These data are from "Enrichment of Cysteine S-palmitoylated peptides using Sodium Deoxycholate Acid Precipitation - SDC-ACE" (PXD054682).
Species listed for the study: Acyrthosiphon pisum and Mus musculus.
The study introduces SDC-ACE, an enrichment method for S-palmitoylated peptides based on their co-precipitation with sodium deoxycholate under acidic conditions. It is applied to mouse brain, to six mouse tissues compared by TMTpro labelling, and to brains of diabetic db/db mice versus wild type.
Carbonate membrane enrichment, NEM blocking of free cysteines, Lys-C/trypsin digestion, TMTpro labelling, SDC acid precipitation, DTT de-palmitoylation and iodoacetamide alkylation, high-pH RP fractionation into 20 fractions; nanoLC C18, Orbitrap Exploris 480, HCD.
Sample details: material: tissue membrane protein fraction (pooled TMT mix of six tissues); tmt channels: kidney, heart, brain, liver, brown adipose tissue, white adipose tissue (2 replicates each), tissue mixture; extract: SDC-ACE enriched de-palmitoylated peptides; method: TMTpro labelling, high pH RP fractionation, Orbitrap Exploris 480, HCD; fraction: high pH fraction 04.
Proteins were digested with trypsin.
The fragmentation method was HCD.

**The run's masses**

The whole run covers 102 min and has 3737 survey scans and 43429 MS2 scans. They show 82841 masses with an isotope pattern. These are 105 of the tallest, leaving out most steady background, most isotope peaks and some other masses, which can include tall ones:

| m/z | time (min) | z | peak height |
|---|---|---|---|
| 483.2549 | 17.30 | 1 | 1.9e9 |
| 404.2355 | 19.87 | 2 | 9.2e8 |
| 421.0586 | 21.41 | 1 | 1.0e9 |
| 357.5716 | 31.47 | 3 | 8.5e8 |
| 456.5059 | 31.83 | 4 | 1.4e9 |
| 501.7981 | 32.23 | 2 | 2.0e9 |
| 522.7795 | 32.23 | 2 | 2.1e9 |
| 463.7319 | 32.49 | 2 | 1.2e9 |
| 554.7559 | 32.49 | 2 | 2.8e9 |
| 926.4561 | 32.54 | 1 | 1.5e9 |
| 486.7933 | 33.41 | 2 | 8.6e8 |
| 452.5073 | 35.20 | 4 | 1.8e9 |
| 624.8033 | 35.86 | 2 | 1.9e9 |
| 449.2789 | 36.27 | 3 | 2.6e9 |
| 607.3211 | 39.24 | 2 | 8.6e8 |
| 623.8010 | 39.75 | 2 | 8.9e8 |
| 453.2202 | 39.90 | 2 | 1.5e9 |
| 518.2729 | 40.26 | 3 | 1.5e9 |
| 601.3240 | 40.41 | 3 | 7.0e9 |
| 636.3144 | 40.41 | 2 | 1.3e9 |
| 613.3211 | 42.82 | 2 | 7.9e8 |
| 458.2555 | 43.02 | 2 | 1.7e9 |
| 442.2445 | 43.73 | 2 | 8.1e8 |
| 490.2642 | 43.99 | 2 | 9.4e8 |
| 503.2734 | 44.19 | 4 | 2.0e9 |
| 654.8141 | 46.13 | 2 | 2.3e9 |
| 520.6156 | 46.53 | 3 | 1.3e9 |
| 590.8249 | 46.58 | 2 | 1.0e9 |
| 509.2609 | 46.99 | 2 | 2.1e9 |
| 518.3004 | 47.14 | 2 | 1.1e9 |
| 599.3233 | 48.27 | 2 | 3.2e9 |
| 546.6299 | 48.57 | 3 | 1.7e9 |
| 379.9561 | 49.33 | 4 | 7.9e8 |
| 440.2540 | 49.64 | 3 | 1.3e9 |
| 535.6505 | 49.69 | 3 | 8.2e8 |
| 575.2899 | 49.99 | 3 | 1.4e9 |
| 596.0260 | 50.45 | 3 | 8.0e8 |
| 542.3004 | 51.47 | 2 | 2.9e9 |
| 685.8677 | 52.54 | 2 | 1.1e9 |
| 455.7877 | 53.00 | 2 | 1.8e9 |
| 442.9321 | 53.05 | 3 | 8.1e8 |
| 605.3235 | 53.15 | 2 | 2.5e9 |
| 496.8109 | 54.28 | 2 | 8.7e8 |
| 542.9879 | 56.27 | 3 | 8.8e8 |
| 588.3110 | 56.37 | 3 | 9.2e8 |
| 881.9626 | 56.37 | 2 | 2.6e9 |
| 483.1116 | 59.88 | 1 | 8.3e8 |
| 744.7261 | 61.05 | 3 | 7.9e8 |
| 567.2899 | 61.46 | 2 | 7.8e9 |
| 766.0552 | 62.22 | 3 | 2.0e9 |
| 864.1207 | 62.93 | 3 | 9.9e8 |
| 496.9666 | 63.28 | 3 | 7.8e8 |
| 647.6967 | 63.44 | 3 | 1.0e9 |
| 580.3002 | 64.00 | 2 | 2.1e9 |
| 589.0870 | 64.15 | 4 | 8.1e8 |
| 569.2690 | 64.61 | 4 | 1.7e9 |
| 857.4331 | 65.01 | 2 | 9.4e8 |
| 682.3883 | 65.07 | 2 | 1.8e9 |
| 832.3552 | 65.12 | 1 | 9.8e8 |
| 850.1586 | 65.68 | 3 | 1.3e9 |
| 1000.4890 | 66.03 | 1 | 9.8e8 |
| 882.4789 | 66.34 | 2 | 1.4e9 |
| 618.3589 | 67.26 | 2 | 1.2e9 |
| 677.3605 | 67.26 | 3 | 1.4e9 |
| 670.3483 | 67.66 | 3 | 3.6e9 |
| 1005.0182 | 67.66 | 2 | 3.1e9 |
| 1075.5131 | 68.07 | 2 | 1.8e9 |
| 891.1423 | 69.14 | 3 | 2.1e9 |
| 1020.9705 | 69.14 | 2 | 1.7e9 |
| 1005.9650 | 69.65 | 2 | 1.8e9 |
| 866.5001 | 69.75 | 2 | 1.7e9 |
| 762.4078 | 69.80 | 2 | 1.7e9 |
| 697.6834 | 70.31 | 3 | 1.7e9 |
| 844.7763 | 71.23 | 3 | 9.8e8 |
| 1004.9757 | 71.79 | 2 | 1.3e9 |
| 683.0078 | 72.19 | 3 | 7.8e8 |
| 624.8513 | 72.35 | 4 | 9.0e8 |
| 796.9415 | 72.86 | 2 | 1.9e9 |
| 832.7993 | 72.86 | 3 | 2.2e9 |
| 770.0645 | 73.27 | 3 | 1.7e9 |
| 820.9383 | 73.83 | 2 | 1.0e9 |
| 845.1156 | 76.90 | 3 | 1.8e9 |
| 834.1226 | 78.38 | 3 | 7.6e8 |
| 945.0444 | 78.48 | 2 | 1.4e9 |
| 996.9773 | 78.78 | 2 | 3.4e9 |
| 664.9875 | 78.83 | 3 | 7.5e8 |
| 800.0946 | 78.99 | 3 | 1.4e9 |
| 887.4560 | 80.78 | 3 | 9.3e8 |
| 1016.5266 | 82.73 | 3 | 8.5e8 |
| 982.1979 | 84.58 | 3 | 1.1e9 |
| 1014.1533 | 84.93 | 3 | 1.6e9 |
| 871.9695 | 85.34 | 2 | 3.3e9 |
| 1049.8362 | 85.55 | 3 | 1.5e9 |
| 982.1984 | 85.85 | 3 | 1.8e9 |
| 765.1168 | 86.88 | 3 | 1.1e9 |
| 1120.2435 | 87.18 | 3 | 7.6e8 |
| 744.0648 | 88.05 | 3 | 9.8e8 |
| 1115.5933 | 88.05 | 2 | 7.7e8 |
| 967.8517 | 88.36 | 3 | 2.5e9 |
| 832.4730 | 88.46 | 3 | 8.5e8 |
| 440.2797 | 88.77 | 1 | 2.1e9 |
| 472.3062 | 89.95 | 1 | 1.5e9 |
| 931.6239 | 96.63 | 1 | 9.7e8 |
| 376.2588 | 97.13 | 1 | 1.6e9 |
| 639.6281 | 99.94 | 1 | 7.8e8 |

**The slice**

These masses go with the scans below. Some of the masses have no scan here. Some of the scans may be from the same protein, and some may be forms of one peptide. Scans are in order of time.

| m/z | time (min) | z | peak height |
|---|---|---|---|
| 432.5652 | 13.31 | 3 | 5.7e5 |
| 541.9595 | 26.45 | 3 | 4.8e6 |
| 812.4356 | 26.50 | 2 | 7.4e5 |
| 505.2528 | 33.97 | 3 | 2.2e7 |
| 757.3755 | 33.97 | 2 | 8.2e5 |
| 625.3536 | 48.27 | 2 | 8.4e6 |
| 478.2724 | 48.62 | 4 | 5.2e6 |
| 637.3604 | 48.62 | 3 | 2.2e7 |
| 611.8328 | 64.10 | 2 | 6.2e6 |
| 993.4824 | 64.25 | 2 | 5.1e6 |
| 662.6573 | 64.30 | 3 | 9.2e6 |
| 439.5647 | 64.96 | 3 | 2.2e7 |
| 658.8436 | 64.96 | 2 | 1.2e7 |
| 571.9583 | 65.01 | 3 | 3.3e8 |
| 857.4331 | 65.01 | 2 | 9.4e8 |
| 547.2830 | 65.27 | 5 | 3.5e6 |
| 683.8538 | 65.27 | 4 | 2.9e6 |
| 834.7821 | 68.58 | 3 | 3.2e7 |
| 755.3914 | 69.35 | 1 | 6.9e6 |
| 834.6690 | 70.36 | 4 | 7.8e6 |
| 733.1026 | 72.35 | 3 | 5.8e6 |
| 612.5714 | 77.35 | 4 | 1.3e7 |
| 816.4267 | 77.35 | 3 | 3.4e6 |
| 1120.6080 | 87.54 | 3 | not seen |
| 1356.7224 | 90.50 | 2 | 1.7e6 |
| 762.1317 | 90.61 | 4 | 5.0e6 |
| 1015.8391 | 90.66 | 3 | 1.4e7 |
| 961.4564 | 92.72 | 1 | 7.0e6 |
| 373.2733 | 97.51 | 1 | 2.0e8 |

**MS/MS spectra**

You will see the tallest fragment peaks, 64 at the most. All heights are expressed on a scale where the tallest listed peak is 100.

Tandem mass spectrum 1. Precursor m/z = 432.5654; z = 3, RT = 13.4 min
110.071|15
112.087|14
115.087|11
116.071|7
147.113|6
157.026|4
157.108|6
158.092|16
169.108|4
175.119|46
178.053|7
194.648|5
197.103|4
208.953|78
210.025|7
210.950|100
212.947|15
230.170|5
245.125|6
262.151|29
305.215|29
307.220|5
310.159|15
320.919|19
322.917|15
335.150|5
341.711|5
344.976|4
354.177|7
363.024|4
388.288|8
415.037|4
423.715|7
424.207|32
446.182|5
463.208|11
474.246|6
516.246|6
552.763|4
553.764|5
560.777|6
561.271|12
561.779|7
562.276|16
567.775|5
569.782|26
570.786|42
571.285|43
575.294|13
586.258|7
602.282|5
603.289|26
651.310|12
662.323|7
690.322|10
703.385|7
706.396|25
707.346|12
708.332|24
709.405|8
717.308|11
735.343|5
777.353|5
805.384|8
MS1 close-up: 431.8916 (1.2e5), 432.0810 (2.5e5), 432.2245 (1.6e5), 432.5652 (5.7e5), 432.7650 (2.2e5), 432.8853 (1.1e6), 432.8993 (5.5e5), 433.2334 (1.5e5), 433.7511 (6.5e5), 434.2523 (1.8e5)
Rank 1: EK[+304.2071]DRQC[+57.0215]R (confidence 0.85); or something unlisted (confidence 0.15)
From: Serine hydroxymethyltransferase, mitochondrial (Shmt2, Q9CZN7)
Peak identities: 175.119 y1; 335.150 y2; 463.208 y3; 310.159 y4^2; 157.108 y1-18; 158.092 y1-17; 446.182 y3-17; 602.282 y4-17; 717.308 y5-17; 112.087 imm R-17; 305.215 intact tag

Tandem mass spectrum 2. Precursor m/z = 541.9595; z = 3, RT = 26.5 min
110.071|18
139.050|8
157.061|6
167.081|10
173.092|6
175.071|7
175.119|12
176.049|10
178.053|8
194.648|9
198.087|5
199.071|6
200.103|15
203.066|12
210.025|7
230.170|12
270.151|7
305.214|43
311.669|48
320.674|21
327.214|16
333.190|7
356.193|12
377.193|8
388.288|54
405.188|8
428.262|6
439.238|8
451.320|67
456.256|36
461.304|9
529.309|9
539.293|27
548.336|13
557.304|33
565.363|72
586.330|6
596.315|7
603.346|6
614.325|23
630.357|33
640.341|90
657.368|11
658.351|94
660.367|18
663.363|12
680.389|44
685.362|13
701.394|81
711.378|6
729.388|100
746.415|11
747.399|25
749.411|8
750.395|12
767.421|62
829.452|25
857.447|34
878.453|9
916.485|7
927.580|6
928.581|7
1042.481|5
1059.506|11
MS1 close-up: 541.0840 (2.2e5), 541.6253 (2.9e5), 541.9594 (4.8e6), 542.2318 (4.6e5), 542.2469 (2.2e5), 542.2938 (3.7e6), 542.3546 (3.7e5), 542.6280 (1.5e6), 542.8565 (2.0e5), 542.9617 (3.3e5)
Rank 1: RAVETTAQSDNK[+304.2071] (confidence 0.99)
From: V-type proton ATPase catalytic subunit A (Atp6v1a, P50516)
Peak identities: 451.320 y1; 565.363 y2; 680.389 y3; 767.421 y4; 327.214 b3; 456.256 b4; 557.304 b5; 658.351 b6; 729.388 b7; 857.447 b8; 1059.506 b10; 548.336 y2-17; 663.363 y3-17; 749.411 y4-18; 750.395 y4-17; 878.453 y5-17; 539.293 b5-18; 270.151 b5-18^2; 640.341 b6-18; 320.674 b6-18^2; 711.378 b7-18; 356.193 b7-18^2; 1042.481 b10-17; 428.262 a4; 529.309 a5; 630.357 a6; 701.394 a7; 829.452 a8; 173.092 TA internal; 175.071 SD-28 internal; 200.103 AQ internal; 203.066 SD internal; 305.214 intact tag

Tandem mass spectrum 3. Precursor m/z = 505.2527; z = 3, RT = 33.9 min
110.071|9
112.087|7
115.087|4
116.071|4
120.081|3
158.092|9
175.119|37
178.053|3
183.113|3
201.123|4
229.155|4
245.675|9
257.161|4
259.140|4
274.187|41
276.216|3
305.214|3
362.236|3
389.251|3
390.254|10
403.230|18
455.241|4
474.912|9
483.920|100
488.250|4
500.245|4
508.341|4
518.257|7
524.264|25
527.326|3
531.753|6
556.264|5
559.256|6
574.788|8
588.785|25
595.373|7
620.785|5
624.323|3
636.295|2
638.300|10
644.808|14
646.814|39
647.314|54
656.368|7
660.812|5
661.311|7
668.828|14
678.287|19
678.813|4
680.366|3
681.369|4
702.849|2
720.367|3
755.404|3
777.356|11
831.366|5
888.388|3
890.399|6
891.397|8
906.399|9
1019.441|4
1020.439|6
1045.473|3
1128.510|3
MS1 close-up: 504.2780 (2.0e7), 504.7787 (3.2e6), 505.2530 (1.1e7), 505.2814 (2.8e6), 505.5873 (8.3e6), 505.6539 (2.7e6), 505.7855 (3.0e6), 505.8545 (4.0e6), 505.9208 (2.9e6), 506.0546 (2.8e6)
Rank 1: [+304.2071]-M[+15.9949]REVC[+57.0215]DEVR (confidence 0.99)
From: Serine hydroxymethyltransferase, mitochondrial (Shmt2, Q9CZN7)
Peak identities: 175.119 y1; 274.187 y2; 403.230 y3; 518.257 y4; 678.287 y5; 777.356 y6; 906.399 y7; 531.753 y8^2; 556.264 b6^2; 620.785 b7^2; 158.092 y1-17; 257.161 y2-17; 500.245 y4-18; 888.388 y7-18; 1045.473 y8-17; 720.367 b3-17; 661.311 b8-18^2; 483.920 precursor-64^3; 112.087 imm R-17; 305.214 intact tag

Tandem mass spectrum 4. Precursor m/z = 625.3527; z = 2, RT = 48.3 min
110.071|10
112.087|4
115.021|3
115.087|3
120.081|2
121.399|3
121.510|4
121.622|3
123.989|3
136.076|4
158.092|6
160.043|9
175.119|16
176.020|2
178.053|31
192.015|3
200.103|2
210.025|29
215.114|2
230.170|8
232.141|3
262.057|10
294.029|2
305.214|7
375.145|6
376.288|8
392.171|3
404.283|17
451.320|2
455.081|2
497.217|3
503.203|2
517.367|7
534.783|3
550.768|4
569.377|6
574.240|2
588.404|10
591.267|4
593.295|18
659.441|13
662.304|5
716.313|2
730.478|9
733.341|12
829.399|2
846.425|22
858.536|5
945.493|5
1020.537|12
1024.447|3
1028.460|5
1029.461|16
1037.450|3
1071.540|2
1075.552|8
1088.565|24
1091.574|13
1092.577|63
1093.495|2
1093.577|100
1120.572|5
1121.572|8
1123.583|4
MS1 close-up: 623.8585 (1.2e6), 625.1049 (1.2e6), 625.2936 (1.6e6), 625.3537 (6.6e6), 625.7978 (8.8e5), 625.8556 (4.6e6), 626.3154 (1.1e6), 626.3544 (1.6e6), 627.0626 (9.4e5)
Rank 1: [+304.2071]-VIAAAQC[+57.0215]GR (confidence 0.99)
From: Deaminated glutathione amidase (Nit1, Q8VDK1)
Peak identities: 175.119 y1; 232.141 y2; 392.171 y3; 591.267 y5; 662.304 y6; 733.341 y7; 846.425 y8; 404.283 b1; 517.367 b2; 588.404 b3; 659.441 b4; 730.478 b5; 858.536 b6; 158.092 y1-17; 215.114 y2-17; 375.145 y3-17; 503.203 y4-17; 574.240 y5-17; 716.313 y7-17; 829.399 y8-17; 376.288 a1; 112.087 imm R-17; 305.214 intact tag

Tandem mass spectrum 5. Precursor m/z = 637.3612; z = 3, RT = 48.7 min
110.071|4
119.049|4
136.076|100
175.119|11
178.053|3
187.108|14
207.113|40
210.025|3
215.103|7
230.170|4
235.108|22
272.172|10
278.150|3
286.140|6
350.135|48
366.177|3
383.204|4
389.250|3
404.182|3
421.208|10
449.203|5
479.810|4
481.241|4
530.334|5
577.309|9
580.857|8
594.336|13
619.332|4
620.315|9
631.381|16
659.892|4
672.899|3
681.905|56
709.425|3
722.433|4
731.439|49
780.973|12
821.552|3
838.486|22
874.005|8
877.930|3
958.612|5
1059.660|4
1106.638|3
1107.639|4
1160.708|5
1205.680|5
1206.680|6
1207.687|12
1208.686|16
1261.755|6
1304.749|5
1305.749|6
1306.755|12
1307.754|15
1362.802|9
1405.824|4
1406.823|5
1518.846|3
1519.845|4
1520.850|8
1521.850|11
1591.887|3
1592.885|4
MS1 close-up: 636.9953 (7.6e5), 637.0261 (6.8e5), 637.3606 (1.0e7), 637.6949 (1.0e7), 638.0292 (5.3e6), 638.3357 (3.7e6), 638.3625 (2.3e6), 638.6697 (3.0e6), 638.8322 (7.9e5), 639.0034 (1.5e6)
Rank 1: YADVVTTTTHK[+304.2071]TLR (confidence 0.99)
From: Serine hydroxymethyltransferase, mitochondrial (Shmt2, Q9CZN7)
Peak identities: 175.119 y1; 389.250 y3; 821.552 y4; 958.612 y5; 479.810 y5^2; 1059.660 y6; 530.334 y6^2; 1160.708 y7; 580.857 y7^2; 1261.755 y8; 631.381 y8^2; 1362.802 y9; 681.905 y9^2; 731.439 y10^2; 780.973 y11^2; 838.486 y12^2; 874.005 y13^2; 235.108 b2; 350.135 b3; 449.203 b4; 672.899 y9-18^2; 722.433 y10-18^2; 207.113 a2; 421.208 a4; 187.108 DV-28 internal; 215.103 DV internal; 286.140 ADV internal; 110.071 imm H; 136.076 imm Y

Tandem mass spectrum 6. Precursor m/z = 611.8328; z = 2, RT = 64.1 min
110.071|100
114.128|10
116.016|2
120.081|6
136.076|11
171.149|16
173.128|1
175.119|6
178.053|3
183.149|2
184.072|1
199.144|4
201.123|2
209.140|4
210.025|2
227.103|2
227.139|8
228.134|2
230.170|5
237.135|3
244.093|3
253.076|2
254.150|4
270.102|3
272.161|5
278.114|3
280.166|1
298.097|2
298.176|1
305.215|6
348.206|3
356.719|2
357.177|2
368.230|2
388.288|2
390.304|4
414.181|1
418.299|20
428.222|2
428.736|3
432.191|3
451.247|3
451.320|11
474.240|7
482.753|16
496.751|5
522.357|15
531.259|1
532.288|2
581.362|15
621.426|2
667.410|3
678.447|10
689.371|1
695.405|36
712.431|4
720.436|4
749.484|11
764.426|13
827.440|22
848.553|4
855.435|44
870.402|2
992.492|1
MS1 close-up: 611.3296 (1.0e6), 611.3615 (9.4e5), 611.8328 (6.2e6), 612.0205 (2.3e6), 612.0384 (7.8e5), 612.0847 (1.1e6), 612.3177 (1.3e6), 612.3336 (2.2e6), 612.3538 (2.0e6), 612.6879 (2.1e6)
Rank 1: [+304.2071]-IYNC[+57.0215]HVL (confidence 0.85); or something unlisted (confidence 0.15)
From: Deaminated glutathione amidase (Nit1, Q8VDK1)
Peak identities: 368.230 y3; 418.299 b1; 581.362 b2; 695.405 b3; 855.435 b4; 992.492 b5; 496.751 b5^2; 390.304 a1; 667.410 a3; 827.440 a4; 209.140 HV-28 internal; 237.135 HV internal; 270.102 C[+57.0215]H-28 internal; 278.114 YN internal; 298.097 C[+57.0215]H internal; 110.071 imm H; 136.076 imm Y; 305.215 intact tag

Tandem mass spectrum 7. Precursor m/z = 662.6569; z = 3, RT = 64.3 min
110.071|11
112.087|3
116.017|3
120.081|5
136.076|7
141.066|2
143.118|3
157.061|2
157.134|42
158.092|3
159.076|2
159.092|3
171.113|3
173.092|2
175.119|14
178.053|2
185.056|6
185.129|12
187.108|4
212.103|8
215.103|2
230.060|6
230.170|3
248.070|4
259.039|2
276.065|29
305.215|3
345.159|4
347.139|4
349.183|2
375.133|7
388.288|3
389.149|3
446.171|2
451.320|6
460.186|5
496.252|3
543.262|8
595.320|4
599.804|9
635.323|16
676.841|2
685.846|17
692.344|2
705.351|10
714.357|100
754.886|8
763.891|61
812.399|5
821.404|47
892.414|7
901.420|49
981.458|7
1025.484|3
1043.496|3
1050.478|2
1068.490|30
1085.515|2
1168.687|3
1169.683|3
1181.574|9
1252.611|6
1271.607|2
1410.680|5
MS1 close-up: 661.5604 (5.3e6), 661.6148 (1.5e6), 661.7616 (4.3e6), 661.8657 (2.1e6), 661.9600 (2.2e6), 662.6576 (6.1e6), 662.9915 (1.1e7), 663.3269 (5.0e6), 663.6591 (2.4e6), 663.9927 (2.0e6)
Rank 1: ALC[+57.0215]DVGTAISC[+57.0215]SRVFSSR (confidence 0.99)
From: Vitamin K epoxide reductase complex subunit 1 (Vkorc1, Q9CRC0)
Peak identities: 175.119 y1; 349.183 y3; 496.252 y4; 595.320 y5; 1085.515 y9; 543.262 y9^2; 599.804 y10^2; 635.323 y11^2; 685.846 y12^2; 714.357 y13^2; 763.891 y14^2; 821.404 y15^2; 901.420 y16^2; 185.129 b2; 345.159 b3; 460.186 b4; 158.092 y1-17; 981.458 y8-17; 1068.490 y9-17; 1181.574 y10-17; 1252.611 y11-17; 676.841 y12-18^2; 1410.680 y13-17; 705.351 y13-18^2; 754.886 y14-18^2; 812.399 y15-18^2; 892.414 y16-18^2; 157.134 a2; 141.066 GT-18 internal; 159.076 GT internal; 173.092 TA internal; 187.108 DV-28 internal; 215.103 DV internal; 230.060 SC[+57.0215]-18 internal; 248.070 SC[+57.0215] internal; 276.065 C[+57.0215]D internal; 375.133 C[+57.0215]DV internal; 389.149 LC[+57.0215]D internal; 112.087 imm R-17; 120.081 imm F

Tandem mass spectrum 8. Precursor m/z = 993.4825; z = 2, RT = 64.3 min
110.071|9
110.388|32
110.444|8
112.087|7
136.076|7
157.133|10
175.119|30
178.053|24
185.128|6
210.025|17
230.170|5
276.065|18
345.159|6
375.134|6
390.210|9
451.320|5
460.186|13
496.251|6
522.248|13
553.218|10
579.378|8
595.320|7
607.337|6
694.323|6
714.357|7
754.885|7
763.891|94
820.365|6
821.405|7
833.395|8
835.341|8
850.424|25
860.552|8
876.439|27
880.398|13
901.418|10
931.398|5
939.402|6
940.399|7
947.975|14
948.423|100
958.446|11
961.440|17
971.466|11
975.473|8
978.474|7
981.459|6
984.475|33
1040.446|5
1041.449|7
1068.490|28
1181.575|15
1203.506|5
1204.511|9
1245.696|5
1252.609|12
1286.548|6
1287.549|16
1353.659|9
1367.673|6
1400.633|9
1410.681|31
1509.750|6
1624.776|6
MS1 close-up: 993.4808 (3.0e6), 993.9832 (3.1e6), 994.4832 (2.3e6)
Same neutral mass as scan 7, at another charge and at about the same time. The peaks in common include that scan's b4, y1, y4, y5, y13^2, y14^2, y15^2 and y16^2.
Rank 1: ALC[+57.0215]DVGTAISC[+57.0215]SRVFSSR (confidence 0.90)
From: Vitamin K epoxide reductase complex subunit 1 (Vkorc1, Q9CRC0)
Peak identities: 175.119 y1; 496.251 y4; 595.320 y5; 714.357 y13^2; 763.891 y14^2; 821.405 y15^2; 901.418 y16^2; 185.128 b2; 345.159 b3; 460.186 b4; 981.459 y8-17; 1068.490 y9-17; 1181.575 y10-17; 1252.609 y11-17; 1353.659 y12-17; 1410.681 y13-17; 1509.750 y14-17; 754.885 y14-18^2; 1624.776 y15-17; 157.133 a2; 984.475 precursor-18^2; 375.134 C[+57.0215]DV internal; 112.087 imm R-17

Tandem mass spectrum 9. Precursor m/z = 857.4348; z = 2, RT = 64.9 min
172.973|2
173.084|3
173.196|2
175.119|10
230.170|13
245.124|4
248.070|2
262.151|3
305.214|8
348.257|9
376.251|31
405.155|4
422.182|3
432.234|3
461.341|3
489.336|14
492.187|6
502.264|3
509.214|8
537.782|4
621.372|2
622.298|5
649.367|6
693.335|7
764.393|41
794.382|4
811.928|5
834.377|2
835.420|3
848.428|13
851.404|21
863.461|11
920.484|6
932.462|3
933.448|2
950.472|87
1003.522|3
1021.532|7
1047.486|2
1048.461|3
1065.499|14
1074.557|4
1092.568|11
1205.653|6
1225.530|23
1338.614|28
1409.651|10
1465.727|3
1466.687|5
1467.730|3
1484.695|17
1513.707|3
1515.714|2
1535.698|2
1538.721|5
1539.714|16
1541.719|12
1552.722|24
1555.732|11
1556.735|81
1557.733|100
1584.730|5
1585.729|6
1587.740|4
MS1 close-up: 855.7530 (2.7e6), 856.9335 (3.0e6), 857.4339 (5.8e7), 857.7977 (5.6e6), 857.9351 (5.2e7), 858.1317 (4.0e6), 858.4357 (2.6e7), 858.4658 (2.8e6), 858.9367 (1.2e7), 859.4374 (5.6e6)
Rank 1: [+304.2071]-ALC[+57.0215]DVGTAISC[+57.0215]SR (confidence 0.99)
From: Vitamin K epoxide reductase complex subunit 1 (Vkorc1, Q9CRC0)
Peak identities: 175.119 y1; 262.151 y2; 422.182 y3; 509.214 y4; 622.298 y5; 693.335 y6; 794.382 y7; 851.404 y8; 950.472 y9; 1065.499 y10; 1225.530 y11; 1338.614 y12; 376.251 b1; 489.336 b2; 649.367 b3; 764.393 b4; 863.461 b5; 920.484 b6; 1021.532 b7; 1092.568 b8; 1205.653 b9; 245.124 y2-17; 405.155 y3-17; 492.187 y4-17; 834.377 y8-17; 932.462 y9-18; 933.448 y9-17; 1047.486 y10-18; 1003.522 b7-18; 1074.557 b8-18; 348.257 a1; 461.341 a2; 621.372 a3; 848.428 precursor-18^2; 248.070 SC[+57.0215] internal; 305.214 intact tag

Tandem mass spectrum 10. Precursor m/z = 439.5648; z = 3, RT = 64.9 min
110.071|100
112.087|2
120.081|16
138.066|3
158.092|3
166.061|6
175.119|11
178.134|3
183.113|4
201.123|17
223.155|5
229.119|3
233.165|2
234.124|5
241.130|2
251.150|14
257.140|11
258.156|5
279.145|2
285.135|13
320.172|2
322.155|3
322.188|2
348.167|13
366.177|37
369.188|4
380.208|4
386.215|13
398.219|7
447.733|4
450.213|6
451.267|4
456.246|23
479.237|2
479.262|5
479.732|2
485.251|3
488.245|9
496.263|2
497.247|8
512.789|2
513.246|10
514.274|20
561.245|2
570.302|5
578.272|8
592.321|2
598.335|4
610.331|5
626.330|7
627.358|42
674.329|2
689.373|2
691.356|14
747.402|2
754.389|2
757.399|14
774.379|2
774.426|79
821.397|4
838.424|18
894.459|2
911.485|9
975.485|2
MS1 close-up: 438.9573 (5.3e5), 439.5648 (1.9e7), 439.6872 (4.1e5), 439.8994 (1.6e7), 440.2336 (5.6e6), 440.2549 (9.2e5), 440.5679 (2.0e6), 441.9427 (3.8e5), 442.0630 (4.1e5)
Rank 1: IDLHFLQQM[+15.9949]R (confidence 0.99)
From: Deaminated glutathione amidase (Nit1, Q8VDK1)
Peak identities: 175.119 y1; 322.155 y2; 450.213 y3; 578.272 y4; 691.356 y5; 838.424 y6; 975.485 y7; 488.245 y7^2; 229.119 b2; 479.262 b4; 626.330 b5; 158.092 y1-17; 258.156 y2-64; 386.215 y3-64; 514.274 y4-64; 561.245 y4-17; 627.358 y5-64; 674.329 y5-17; 774.426 y6-64; 821.397 y6-17; 911.485 y7-64; 456.246 y7-64^2; 479.732 y7-17^2; 201.123 a2; 451.267 a4; 598.335 a5; 366.177 DLH internal; 398.219 LHF internal; 513.246 DLHF internal; 110.071 imm H; 112.087 imm R-17; 120.081 imm F

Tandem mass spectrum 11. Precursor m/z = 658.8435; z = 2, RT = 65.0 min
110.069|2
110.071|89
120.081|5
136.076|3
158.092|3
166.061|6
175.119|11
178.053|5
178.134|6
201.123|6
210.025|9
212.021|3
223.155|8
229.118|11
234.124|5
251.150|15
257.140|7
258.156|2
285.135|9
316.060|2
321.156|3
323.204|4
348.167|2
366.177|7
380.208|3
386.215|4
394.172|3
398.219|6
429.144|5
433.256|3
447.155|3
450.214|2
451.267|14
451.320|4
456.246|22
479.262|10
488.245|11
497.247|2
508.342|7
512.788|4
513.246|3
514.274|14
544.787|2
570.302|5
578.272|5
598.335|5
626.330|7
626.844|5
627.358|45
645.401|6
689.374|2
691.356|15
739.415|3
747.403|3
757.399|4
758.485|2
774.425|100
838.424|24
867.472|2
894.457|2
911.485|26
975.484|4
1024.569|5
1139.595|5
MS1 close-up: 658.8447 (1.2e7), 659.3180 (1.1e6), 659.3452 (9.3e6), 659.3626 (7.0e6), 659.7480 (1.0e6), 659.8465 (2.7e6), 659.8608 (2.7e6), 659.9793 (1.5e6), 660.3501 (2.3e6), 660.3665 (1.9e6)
The same neutral mass as scan 10, in a different charge state and at about the same time. Recurring here: that scan's b5, y1, y3, y4, y5, y6, y7 and y7^2.
Rank 1: IDLHFLQQM[+15.9949]R (confidence 0.99)
From: Deaminated glutathione amidase (Nit1, Q8VDK1)
Peak identities: 175.119 y1; 450.214 y3; 578.272 y4; 691.356 y5; 838.424 y6; 975.484 y7; 488.245 y7^2; 544.787 y8^2; 229.118 b2; 479.262 b4; 626.330 b5; 739.415 b6; 867.472 b7; 158.092 y1-17; 258.156 y2-64; 386.215 y3-64; 514.274 y4-64; 627.358 y5-64; 774.425 y6-64; 911.485 y7-64; 456.246 y7-64^2; 1024.569 y8-64; 512.788 y8-64^2; 1139.595 y9-64; 201.123 a2; 451.267 a4; 598.335 a5; 626.844 precursor-64^2; 366.177 DLH internal; 398.219 LHF internal; 513.246 DLHF internal; 110.071 imm H; 120.081 imm F

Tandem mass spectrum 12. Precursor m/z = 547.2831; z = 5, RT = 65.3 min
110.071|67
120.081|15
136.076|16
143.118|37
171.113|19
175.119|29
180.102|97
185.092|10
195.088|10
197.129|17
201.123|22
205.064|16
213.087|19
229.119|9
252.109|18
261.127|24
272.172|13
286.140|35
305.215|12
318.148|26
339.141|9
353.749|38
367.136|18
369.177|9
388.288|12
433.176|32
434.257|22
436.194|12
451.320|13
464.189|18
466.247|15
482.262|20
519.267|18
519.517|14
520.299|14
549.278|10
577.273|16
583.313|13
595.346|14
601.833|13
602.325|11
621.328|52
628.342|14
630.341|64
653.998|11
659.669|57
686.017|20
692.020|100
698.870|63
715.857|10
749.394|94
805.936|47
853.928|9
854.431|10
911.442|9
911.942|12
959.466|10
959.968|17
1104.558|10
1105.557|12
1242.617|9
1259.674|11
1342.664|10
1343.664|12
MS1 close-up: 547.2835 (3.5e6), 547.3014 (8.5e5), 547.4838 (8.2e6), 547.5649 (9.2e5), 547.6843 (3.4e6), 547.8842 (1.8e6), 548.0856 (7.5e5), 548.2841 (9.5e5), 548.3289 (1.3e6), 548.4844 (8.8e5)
Rank 1: IM[+15.9949]GLDLPDGGHLTHGYMSDVK[+304.2071]R (confidence 0.99)
From: Serine hydroxymethyltransferase, mitochondrial (Shmt2, Q9CZN7)
Peak identities: 175.119 y1; 353.749 y3^2; 520.299 y6^2; 601.833 y7^2; 1259.674 y8; 630.341 y8^2; 698.870 y9^2; 466.247 y9^3; 749.394 y10^2; 805.936 y11^2; 583.313 y12^3; 602.325 y13^3; 621.328 y14^3; 659.669 y15^3; 692.020 y16^3; 261.127 b2; 318.148 b3; 197.129 b2-64; 482.262 b5-64; 595.346 b6-64; 143.118 GL-28 internal; 171.113 GL internal; 185.092 PD-28 internal; 195.088 GH internal; 201.123 LD-28 internal; 205.064 M[+15.9949]G internal; 213.087 PD internal; 229.119 LD internal; 252.109 GGH internal; 286.140 GLD internal; 367.136 DGGH internal; 433.176 M[+15.9949]GLD internal; 464.189 PDGGH internal; 577.273 PDGGHL internal; 110.071 imm H; 136.076 imm Y; 305.215 intact tag

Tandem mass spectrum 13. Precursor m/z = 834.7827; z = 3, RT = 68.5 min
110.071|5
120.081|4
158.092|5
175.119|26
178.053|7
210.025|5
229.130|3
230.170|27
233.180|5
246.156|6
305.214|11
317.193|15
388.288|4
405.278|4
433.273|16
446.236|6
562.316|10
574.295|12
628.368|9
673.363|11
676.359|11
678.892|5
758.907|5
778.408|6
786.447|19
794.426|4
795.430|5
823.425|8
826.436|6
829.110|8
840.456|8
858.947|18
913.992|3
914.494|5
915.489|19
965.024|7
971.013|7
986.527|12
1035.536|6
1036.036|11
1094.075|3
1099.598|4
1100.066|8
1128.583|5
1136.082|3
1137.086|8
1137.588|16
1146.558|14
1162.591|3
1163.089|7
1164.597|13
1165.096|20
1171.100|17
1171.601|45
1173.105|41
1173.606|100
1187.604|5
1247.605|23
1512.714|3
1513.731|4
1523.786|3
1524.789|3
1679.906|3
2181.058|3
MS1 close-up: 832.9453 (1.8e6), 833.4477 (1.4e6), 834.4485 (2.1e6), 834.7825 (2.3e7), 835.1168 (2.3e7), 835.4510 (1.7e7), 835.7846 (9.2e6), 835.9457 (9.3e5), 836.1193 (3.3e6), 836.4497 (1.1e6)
Rank 1: [+304.2071]-QENFK[+304.2071]TC[+57.0215]AELVQEAAR (confidence 0.99)
From: Deaminated glutathione amidase (Nit1, Q8VDK1)
Peak identities: 175.119 y1; 246.156 y2; 317.193 y3; 446.236 y4; 574.295 y5; 673.363 y6; 786.447 y7; 915.489 y8; 986.527 y9; 1146.558 y10; 1247.605 y11; 1679.906 y12; 840.456 y12^2; 913.992 y13^2; 971.013 y14^2; 1035.536 y15^2; 433.273 b1; 562.316 b2; 676.359 b3; 823.425 b4; 628.368 b5^2; 678.892 b6^2; 758.907 b7^2; 794.426 b8^2; 858.947 b9^2; 965.024 b11^2; 158.092 y1-17; 229.130 y2-17; 405.278 a1; 795.430 a4; 829.110 precursor-17^3; 120.081 imm F; 305.214 intact tag; 914.494 y13^2 M+1; 1036.036 y15^2 M+1

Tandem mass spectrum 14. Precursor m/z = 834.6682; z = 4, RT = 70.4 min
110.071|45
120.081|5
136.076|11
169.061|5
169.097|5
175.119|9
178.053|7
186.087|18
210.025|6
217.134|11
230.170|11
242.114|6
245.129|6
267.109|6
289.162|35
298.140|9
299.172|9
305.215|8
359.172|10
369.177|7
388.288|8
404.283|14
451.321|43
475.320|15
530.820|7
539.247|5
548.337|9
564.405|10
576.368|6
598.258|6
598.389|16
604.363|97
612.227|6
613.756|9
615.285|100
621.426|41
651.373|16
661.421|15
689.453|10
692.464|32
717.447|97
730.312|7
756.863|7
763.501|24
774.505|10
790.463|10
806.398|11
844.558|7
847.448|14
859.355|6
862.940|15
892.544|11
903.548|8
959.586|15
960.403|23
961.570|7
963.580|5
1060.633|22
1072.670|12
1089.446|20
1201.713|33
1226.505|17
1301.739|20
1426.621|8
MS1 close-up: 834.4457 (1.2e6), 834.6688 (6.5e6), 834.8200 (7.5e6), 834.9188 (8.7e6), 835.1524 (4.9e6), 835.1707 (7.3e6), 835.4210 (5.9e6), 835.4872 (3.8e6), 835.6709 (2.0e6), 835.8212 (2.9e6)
Rank 1: [+304.2071]-ALENDPDC[+57.0215]RHVIPM[+15.9949]NPNTDDLFK[+304.2071] (confidence 0.90)
From: Plastin-3 (Pls3, Q99K51)
Peak identities: 451.321 y1; 598.389 y2; 847.448 b5; 756.863 b10^2; 806.398 b11^2; 862.940 b12^2; 110.071 imm H; 120.081 imm F; 305.215 intact tag

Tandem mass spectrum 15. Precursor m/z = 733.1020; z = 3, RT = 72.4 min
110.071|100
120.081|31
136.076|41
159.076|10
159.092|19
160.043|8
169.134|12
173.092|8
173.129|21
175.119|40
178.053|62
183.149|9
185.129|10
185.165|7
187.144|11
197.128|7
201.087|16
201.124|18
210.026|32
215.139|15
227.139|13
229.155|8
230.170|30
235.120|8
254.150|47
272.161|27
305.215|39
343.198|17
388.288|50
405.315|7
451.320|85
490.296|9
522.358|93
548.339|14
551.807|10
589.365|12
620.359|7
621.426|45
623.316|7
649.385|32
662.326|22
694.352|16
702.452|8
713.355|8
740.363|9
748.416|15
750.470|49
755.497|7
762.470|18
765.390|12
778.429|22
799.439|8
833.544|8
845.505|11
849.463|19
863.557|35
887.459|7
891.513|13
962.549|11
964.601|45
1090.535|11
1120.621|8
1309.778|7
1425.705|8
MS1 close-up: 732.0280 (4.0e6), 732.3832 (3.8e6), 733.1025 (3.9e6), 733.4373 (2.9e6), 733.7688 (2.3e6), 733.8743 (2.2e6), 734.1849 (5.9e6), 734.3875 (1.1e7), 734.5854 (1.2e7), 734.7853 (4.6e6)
Rank 1: ASLAETDK[+304.2071]ITLEVAK[+304.2071] (confidence 0.99)
From: V-type proton ATPase catalytic subunit A (Atp6v1a, P50516)
Peak identities: 451.320 y1; 522.358 y2; 621.426 y3; 750.470 y4; 863.557 y5; 964.601 y6; 755.497 y8^2; 159.076 b2; 272.161 b3; 343.198 b4; 1120.621 b8; 254.150 b3-18; 551.807 b8-18^2; 649.385 TDK[+304.2071] internal; 762.470 TDK[+304.2071]I internal; 778.429 ETDK[+304.2071] internal; 305.215 intact tag

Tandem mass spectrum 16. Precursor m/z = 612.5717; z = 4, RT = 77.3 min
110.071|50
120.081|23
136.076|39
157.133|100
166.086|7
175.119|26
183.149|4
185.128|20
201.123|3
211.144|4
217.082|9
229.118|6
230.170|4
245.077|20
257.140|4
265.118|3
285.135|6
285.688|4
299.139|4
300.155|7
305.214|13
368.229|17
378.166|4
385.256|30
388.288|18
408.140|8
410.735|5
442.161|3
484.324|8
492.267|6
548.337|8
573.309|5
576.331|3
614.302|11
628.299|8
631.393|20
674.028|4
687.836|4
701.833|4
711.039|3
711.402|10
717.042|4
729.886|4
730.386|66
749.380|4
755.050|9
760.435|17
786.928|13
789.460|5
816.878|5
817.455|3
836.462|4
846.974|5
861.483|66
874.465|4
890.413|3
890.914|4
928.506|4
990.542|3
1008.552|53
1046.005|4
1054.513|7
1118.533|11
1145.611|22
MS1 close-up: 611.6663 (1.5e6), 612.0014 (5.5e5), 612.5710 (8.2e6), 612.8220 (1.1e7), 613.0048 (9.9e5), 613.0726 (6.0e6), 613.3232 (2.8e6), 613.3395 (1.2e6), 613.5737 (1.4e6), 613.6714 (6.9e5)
Rank 1: ALDEYYDK[+304.2071]HFTEFVPLR (confidence 0.99)
From: V-type proton ATPase catalytic subunit A (Atp6v1a, P50516)
Peak identities: 175.119 y1; 385.256 y3; 484.324 y4; 631.393 y5; 760.435 y6; 861.483 y7; 1008.552 y8; 1145.611 y9; 573.309 y9^2; 789.460 y10^2; 846.974 y11^2; 928.506 y12^2; 755.050 y15^3; 185.128 b2; 300.155 b3; 368.229 y3-17; 990.542 y8-18; 157.133 a2; 183.149 PL-28 internal; 201.123 LD-28 internal; 211.144 PL internal; 217.082 DE-28 internal; 229.118 LD internal; 245.077 DE internal; 257.140 HF-28 internal; 285.135 HF internal; 378.166 FTE internal; 408.140 DEY internal; 442.161 YYD internal; 548.337 DK[+304.2071] internal; 711.402 YDK[+304.2071] internal; 874.465 YYDK[+304.2071] internal; 110.071 imm H; 120.081 imm F; 136.076 imm Y; 305.214 intact tag

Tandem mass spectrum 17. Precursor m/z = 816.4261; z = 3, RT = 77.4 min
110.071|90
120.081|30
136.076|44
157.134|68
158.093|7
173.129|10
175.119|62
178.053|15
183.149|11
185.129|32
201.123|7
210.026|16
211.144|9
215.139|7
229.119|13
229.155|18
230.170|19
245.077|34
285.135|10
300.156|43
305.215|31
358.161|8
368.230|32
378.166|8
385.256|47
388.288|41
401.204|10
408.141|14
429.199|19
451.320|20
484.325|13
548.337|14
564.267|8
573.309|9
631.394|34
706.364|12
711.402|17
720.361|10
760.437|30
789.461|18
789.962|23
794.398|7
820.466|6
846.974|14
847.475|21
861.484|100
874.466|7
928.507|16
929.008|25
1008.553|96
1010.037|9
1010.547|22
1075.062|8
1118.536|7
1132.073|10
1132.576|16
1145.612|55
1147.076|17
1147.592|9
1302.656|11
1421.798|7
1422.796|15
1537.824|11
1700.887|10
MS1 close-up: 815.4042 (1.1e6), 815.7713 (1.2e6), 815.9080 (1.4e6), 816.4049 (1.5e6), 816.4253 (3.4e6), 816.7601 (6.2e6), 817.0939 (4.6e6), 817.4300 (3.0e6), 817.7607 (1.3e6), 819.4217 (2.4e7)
Same neutral mass as scan 16, at another charge and at about the same time. Shared peaks include scan 16's y6, y7, y8, y9, y9^2, y10^2, y11^2 and y12^2.
Rank 1: ALDEYYDK[+304.2071]HFTEFVPLR (confidence 0.99)
From: V-type proton ATPase catalytic subunit A (Atp6v1a, P50516)
Peak identities: 175.119 y1; 385.256 y3; 484.325 y4; 631.394 y5; 760.437 y6; 861.484 y7; 1008.553 y8; 1145.612 y9; 573.309 y9^2; 789.461 y10^2; 846.974 y11^2; 928.507 y12^2; 1010.037 y13^2; 1132.073 y15^2; 185.129 b2; 300.156 b3; 429.199 b4; 1302.656 b8; 720.361 b9^2; 158.093 y1-17; 368.230 y3-17; 157.134 a2; 401.204 a4; 183.149 PL-28 internal; 201.123 LD-28 internal; 211.144 PL internal; 229.119 LD internal; 245.077 DE internal; 285.135 HF internal; 358.161 LDE internal; 378.166 FTE internal; 408.141 DEY internal; 548.337 DK[+304.2071] internal; 711.402 YDK[+304.2071] internal; 874.466 YYDK[+304.2071] internal; 110.071 imm H; 120.081 imm F; 136.076 imm Y; 305.215 intact tag; 789.962 y10^2 M+1; 847.475 y11^2 M+1; 929.008 y12^2 M+1; 1010.547 y13^2 M+1; 1132.576 y15^2 M+1

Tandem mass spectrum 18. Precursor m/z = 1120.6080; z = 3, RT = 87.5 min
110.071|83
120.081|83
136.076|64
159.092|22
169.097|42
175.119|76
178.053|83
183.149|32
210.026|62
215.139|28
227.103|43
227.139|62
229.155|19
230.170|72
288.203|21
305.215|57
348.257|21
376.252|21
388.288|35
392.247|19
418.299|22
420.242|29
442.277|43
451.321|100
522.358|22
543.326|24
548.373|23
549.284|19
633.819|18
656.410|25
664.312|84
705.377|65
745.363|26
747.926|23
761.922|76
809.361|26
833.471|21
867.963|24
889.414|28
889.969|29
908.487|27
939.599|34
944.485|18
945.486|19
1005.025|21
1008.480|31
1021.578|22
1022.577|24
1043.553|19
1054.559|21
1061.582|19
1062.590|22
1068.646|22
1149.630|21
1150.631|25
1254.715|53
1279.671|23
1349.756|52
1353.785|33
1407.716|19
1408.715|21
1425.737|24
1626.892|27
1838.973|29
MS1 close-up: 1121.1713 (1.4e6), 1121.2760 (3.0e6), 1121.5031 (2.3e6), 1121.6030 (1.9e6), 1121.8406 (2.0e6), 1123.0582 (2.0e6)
Rank 1: [+304.2071]-DENGK[+304.2071]QQLPDC[+57.0215]IVGEEGLILTPLGR (confidence 0.99)
From: Sphingomyelin phosphodiesterase 4 (Smpd4, Q6ZPR5)
Peak identities: 175.119 y1; 442.277 y4; 543.326 y5; 656.410 y6; 939.599 y9; 1068.646 y10; 1254.715 y12; 1353.785 y13; 1626.892 y15; 1838.973 y17; 420.242 b1; 549.284 b2; 392.247 a1; 305.215 intact tag

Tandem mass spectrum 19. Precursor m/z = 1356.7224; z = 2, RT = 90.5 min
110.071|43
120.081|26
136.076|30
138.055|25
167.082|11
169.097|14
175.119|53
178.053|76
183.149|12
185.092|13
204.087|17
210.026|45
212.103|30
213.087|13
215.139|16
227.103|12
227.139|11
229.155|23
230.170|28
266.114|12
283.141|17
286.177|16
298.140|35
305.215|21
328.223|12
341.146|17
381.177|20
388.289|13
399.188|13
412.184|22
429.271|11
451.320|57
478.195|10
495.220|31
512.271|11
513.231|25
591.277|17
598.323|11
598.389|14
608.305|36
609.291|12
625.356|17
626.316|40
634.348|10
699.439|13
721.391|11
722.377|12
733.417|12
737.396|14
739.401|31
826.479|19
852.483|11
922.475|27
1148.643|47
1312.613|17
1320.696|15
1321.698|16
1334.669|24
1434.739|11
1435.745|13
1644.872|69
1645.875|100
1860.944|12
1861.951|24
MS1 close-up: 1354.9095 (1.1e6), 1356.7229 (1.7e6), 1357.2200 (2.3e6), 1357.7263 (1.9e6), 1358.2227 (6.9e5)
Rank 1: NPAETLLLSEPLNGDLLGQYSQLAR (confidence 0.99)
From: Deaminated glutathione amidase (Nit1, Q8VDK1)
Peak identities: 175.119 y1; 737.396 y6; 922.475 y8; 1148.643 y10; 1320.696 y12; 1434.739 y13; 1644.872 y15; 1860.944 y17; 212.103 b2; 283.141 b3; 412.184 b4; 513.231 b5; 626.316 b6; 739.401 b7; 852.483 b8; 266.114 b3-17; 495.220 b5-18; 608.305 b6-18; 609.291 b6-17; 721.391 b7-18; 722.377 b7-17; 598.323 a6; 298.140 PAE internal; 328.223 TLL internal; 399.188 PAET internal; 512.271 PAETL internal; 625.356 PAETLL internal; 136.076 imm Y; 1321.698 y12 M+1; 1435.745 y13 M+1; 1645.875 y15 M+1; 1861.951 y17 M+1

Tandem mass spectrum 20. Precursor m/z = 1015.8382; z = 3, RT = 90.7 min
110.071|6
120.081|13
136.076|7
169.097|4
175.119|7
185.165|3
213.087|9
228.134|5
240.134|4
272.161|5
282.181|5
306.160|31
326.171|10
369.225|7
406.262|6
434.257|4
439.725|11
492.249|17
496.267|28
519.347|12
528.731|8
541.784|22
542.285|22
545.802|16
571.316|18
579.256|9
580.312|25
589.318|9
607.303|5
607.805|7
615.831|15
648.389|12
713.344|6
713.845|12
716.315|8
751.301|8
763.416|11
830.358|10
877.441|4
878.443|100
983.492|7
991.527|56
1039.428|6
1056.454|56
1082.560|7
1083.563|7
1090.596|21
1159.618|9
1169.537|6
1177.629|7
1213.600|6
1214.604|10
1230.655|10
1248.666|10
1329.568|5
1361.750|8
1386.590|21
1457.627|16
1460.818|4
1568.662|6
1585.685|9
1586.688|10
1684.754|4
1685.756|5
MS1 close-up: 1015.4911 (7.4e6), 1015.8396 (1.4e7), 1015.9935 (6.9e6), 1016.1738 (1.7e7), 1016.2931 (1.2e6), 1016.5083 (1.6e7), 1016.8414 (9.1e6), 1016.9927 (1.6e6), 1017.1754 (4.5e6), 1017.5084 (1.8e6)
Rank 1: [+304.2071]-TIEDDLVSALVQAGC[+57.0215]IPENHGTDMR (confidence 0.99)
From: Pseudouridylate synthase 1 homolog (Pus1, Q9WU56)
Peak identities: 175.119 y1; 306.160 y2; 579.256 y5; 716.315 y6; 830.358 y7; 1056.454 y9; 528.731 y9^2; 1169.537 y10; 1329.568 y11; 1386.590 y12; 1457.627 y13; 1585.685 y14; 1684.754 y15; 406.262 b1; 519.347 b2; 648.389 b3; 763.416 b4; 878.443 b5; 991.527 b6; 1090.596 b7; 1177.629 b8; 1248.666 b9; 1361.750 b10; 1460.818 b11; 1039.428 y9-17; 1568.662 y14-17; 1159.618 b8-18; 1230.655 b9-18; 228.134 VQ internal; 272.161 SAL internal; 110.071 imm H; 1586.688 y14 M+1; 1685.756 y15 M+1

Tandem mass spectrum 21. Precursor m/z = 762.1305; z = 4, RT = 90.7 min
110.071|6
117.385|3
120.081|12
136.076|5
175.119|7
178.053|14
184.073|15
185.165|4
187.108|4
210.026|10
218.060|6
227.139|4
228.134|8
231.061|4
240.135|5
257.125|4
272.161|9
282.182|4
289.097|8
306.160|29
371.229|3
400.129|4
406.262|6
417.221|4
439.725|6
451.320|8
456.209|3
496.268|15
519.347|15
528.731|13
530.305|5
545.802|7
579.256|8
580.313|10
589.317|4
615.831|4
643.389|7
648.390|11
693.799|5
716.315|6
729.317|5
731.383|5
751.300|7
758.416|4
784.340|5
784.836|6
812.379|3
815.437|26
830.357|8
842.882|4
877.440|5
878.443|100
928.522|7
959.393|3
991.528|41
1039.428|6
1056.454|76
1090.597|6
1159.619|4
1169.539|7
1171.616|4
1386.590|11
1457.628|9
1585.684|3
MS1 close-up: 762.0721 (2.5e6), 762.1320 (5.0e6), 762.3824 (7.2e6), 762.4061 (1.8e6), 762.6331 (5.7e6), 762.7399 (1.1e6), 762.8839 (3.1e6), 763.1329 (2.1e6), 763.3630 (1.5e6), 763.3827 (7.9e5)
Same neutral mass as scan 20, in a different charge state and at about the same time. Recurring here: scan 20's y6, y7, y9, y9^2, y10, y12, y13 and y14.
Rank 1: [+304.2071]-TIEDDLVSALVQAGC[+57.0215]IPENHGTDMR (confidence 0.99)
From: Pseudouridylate synthase 1 homolog (Pus1, Q9WU56)
Peak identities: 175.119 y1; 306.160 y2; 579.256 y5; 716.315 y6; 830.357 y7; 959.393 y8; 1056.454 y9; 528.731 y9^2; 1169.539 y10; 1386.590 y12; 693.799 y12^2; 1457.628 y13; 729.317 y13^2; 1585.684 y14; 842.882 y15^2; 406.262 b1; 519.347 b2; 648.390 b3; 878.443 b5; 991.528 b6; 1090.597 b7; 1039.428 y9-17; 784.340 y14-18^2; 784.836 y14-17^2; 1159.619 b8-18; 187.108 VS internal; 218.060 GC[+57.0215] internal; 228.134 VQ internal; 231.061 DD internal; 257.125 QAG internal; 272.161 SAL internal; 289.097 AGC[+57.0215] internal; 371.229 LVSA internal; 110.071 imm H

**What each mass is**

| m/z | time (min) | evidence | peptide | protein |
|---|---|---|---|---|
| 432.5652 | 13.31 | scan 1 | EK[+304.2071]DRQC[+57.0215]R | Shmt2 |
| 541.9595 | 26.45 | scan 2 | RAVETTAQSDNK[+304.2071] | Atp6v1a |
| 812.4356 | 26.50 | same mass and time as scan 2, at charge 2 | RAVETTAQSDNK[+304.2071] | Atp6v1a |
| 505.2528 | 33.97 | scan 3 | [+304.2071]-M[+15.9949]REVC[+57.0215]DEVR | Shmt2 |
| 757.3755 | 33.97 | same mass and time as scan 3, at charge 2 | [+304.2071]-M[+15.9949]REVC[+57.0215]DEVR | Shmt2 |
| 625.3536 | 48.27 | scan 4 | [+304.2071]-VIAAAQC[+57.0215]GR | Nit1 |
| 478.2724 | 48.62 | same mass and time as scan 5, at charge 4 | YADVVTTTTHK[+304.2071]TLR | Shmt2 |
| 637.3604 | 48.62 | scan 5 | YADVVTTTTHK[+304.2071]TLR | Shmt2 |
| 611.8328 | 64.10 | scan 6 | [+304.2071]-IYNC[+57.0215]HVL | Nit1 |
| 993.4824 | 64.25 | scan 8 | ALC[+57.0215]DVGTAISC[+57.0215]SRVFSSR | Vkorc1 |
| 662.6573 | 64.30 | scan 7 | ALC[+57.0215]DVGTAISC[+57.0215]SRVFSSR | Vkorc1 |
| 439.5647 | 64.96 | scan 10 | IDLHFLQQM[+15.9949]R | Nit1 |
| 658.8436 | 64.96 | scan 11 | IDLHFLQQM[+15.9949]R | Nit1 |
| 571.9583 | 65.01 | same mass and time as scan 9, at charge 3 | [+304.2071]-ALC[+57.0215]DVGTAISC[+57.0215]SR | Vkorc1 |
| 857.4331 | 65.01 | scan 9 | [+304.2071]-ALC[+57.0215]DVGTAISC[+57.0215]SR | Vkorc1 |
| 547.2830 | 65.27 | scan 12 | IM[+15.9949]GLDLPDGGHLTHGYMSDVK[+304.2071]R | Shmt2 |
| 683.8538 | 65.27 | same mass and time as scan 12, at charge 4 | IM[+15.9949]GLDLPDGGHLTHGYMSDVK[+304.2071]R | Shmt2 |
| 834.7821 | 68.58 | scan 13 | [+304.2071]-QENFK[+304.2071]TC[+57.0215]AELVQEAAR | Nit1 |
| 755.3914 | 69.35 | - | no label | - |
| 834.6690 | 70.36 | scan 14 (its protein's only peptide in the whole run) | [+304.2071]-ALENDPDC[+57.0215]RHVIPM[+15.9949]NPNTDDLFK[+304.2071] | Pls3 (rests on one peptide) |
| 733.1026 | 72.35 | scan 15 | ASLAETDK[+304.2071]ITLEVAK[+304.2071] | Atp6v1a |
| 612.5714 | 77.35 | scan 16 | ALDEYYDK[+304.2071]HFTEFVPLR | Atp6v1a |
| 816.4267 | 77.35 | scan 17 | ALDEYYDK[+304.2071]HFTEFVPLR | Atp6v1a |
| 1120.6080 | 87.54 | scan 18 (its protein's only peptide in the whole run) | [+304.2071]-DENGK[+304.2071]QQLPDC[+57.0215]IVGEEGLILTPLGR | Smpd4 (rests on one peptide) |
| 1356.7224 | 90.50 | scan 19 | NPAETLLLSEPLNGDLLGQYSQLAR | Nit1 |
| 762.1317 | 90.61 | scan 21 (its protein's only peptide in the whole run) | [+304.2071]-TIEDDLVSALVQAGC[+57.0215]IPENHGTDMR | Pus1 (rests on one peptide) |
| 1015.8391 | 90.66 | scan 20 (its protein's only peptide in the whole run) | [+304.2071]-TIEDDLVSALVQAGC[+57.0215]IPENHGTDMR | Pus1 (rests on one peptide) |
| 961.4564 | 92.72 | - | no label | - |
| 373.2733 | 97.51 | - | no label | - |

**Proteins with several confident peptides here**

- Scans 1, 3, 5 and 12: 4 peptides of Serine hydroxymethyltransferase, mitochondrial (Shmt2, Q9CZN7). These scans cover residues 63-69, 161-182, 237-245 and 270-283 of its 504 residues.
- Scans 2, 15, 16 and 17: 3 peptides of V-type proton ATPase catalytic subunit A (Atp6v1a, P50516). These scans cover residues 460-476, 499-513 and 553-564 of its 617 residues.
- Scans 4, 6, 10, 11, 13 and 19: 5 peptides of Deaminated glutathione amidase (Nit1, Q8VDK1). These scans cover residues 57-72, 90-114, 138-144, 249-257 and 292-301 of its 323 residues.
- Scans 7, 8 and 9: 2 peptides of Vitamin K epoxide reductase complex subunit 1 (Vkorc1, Q9CRC0). These scans cover residues 41-58 of its 161 residues.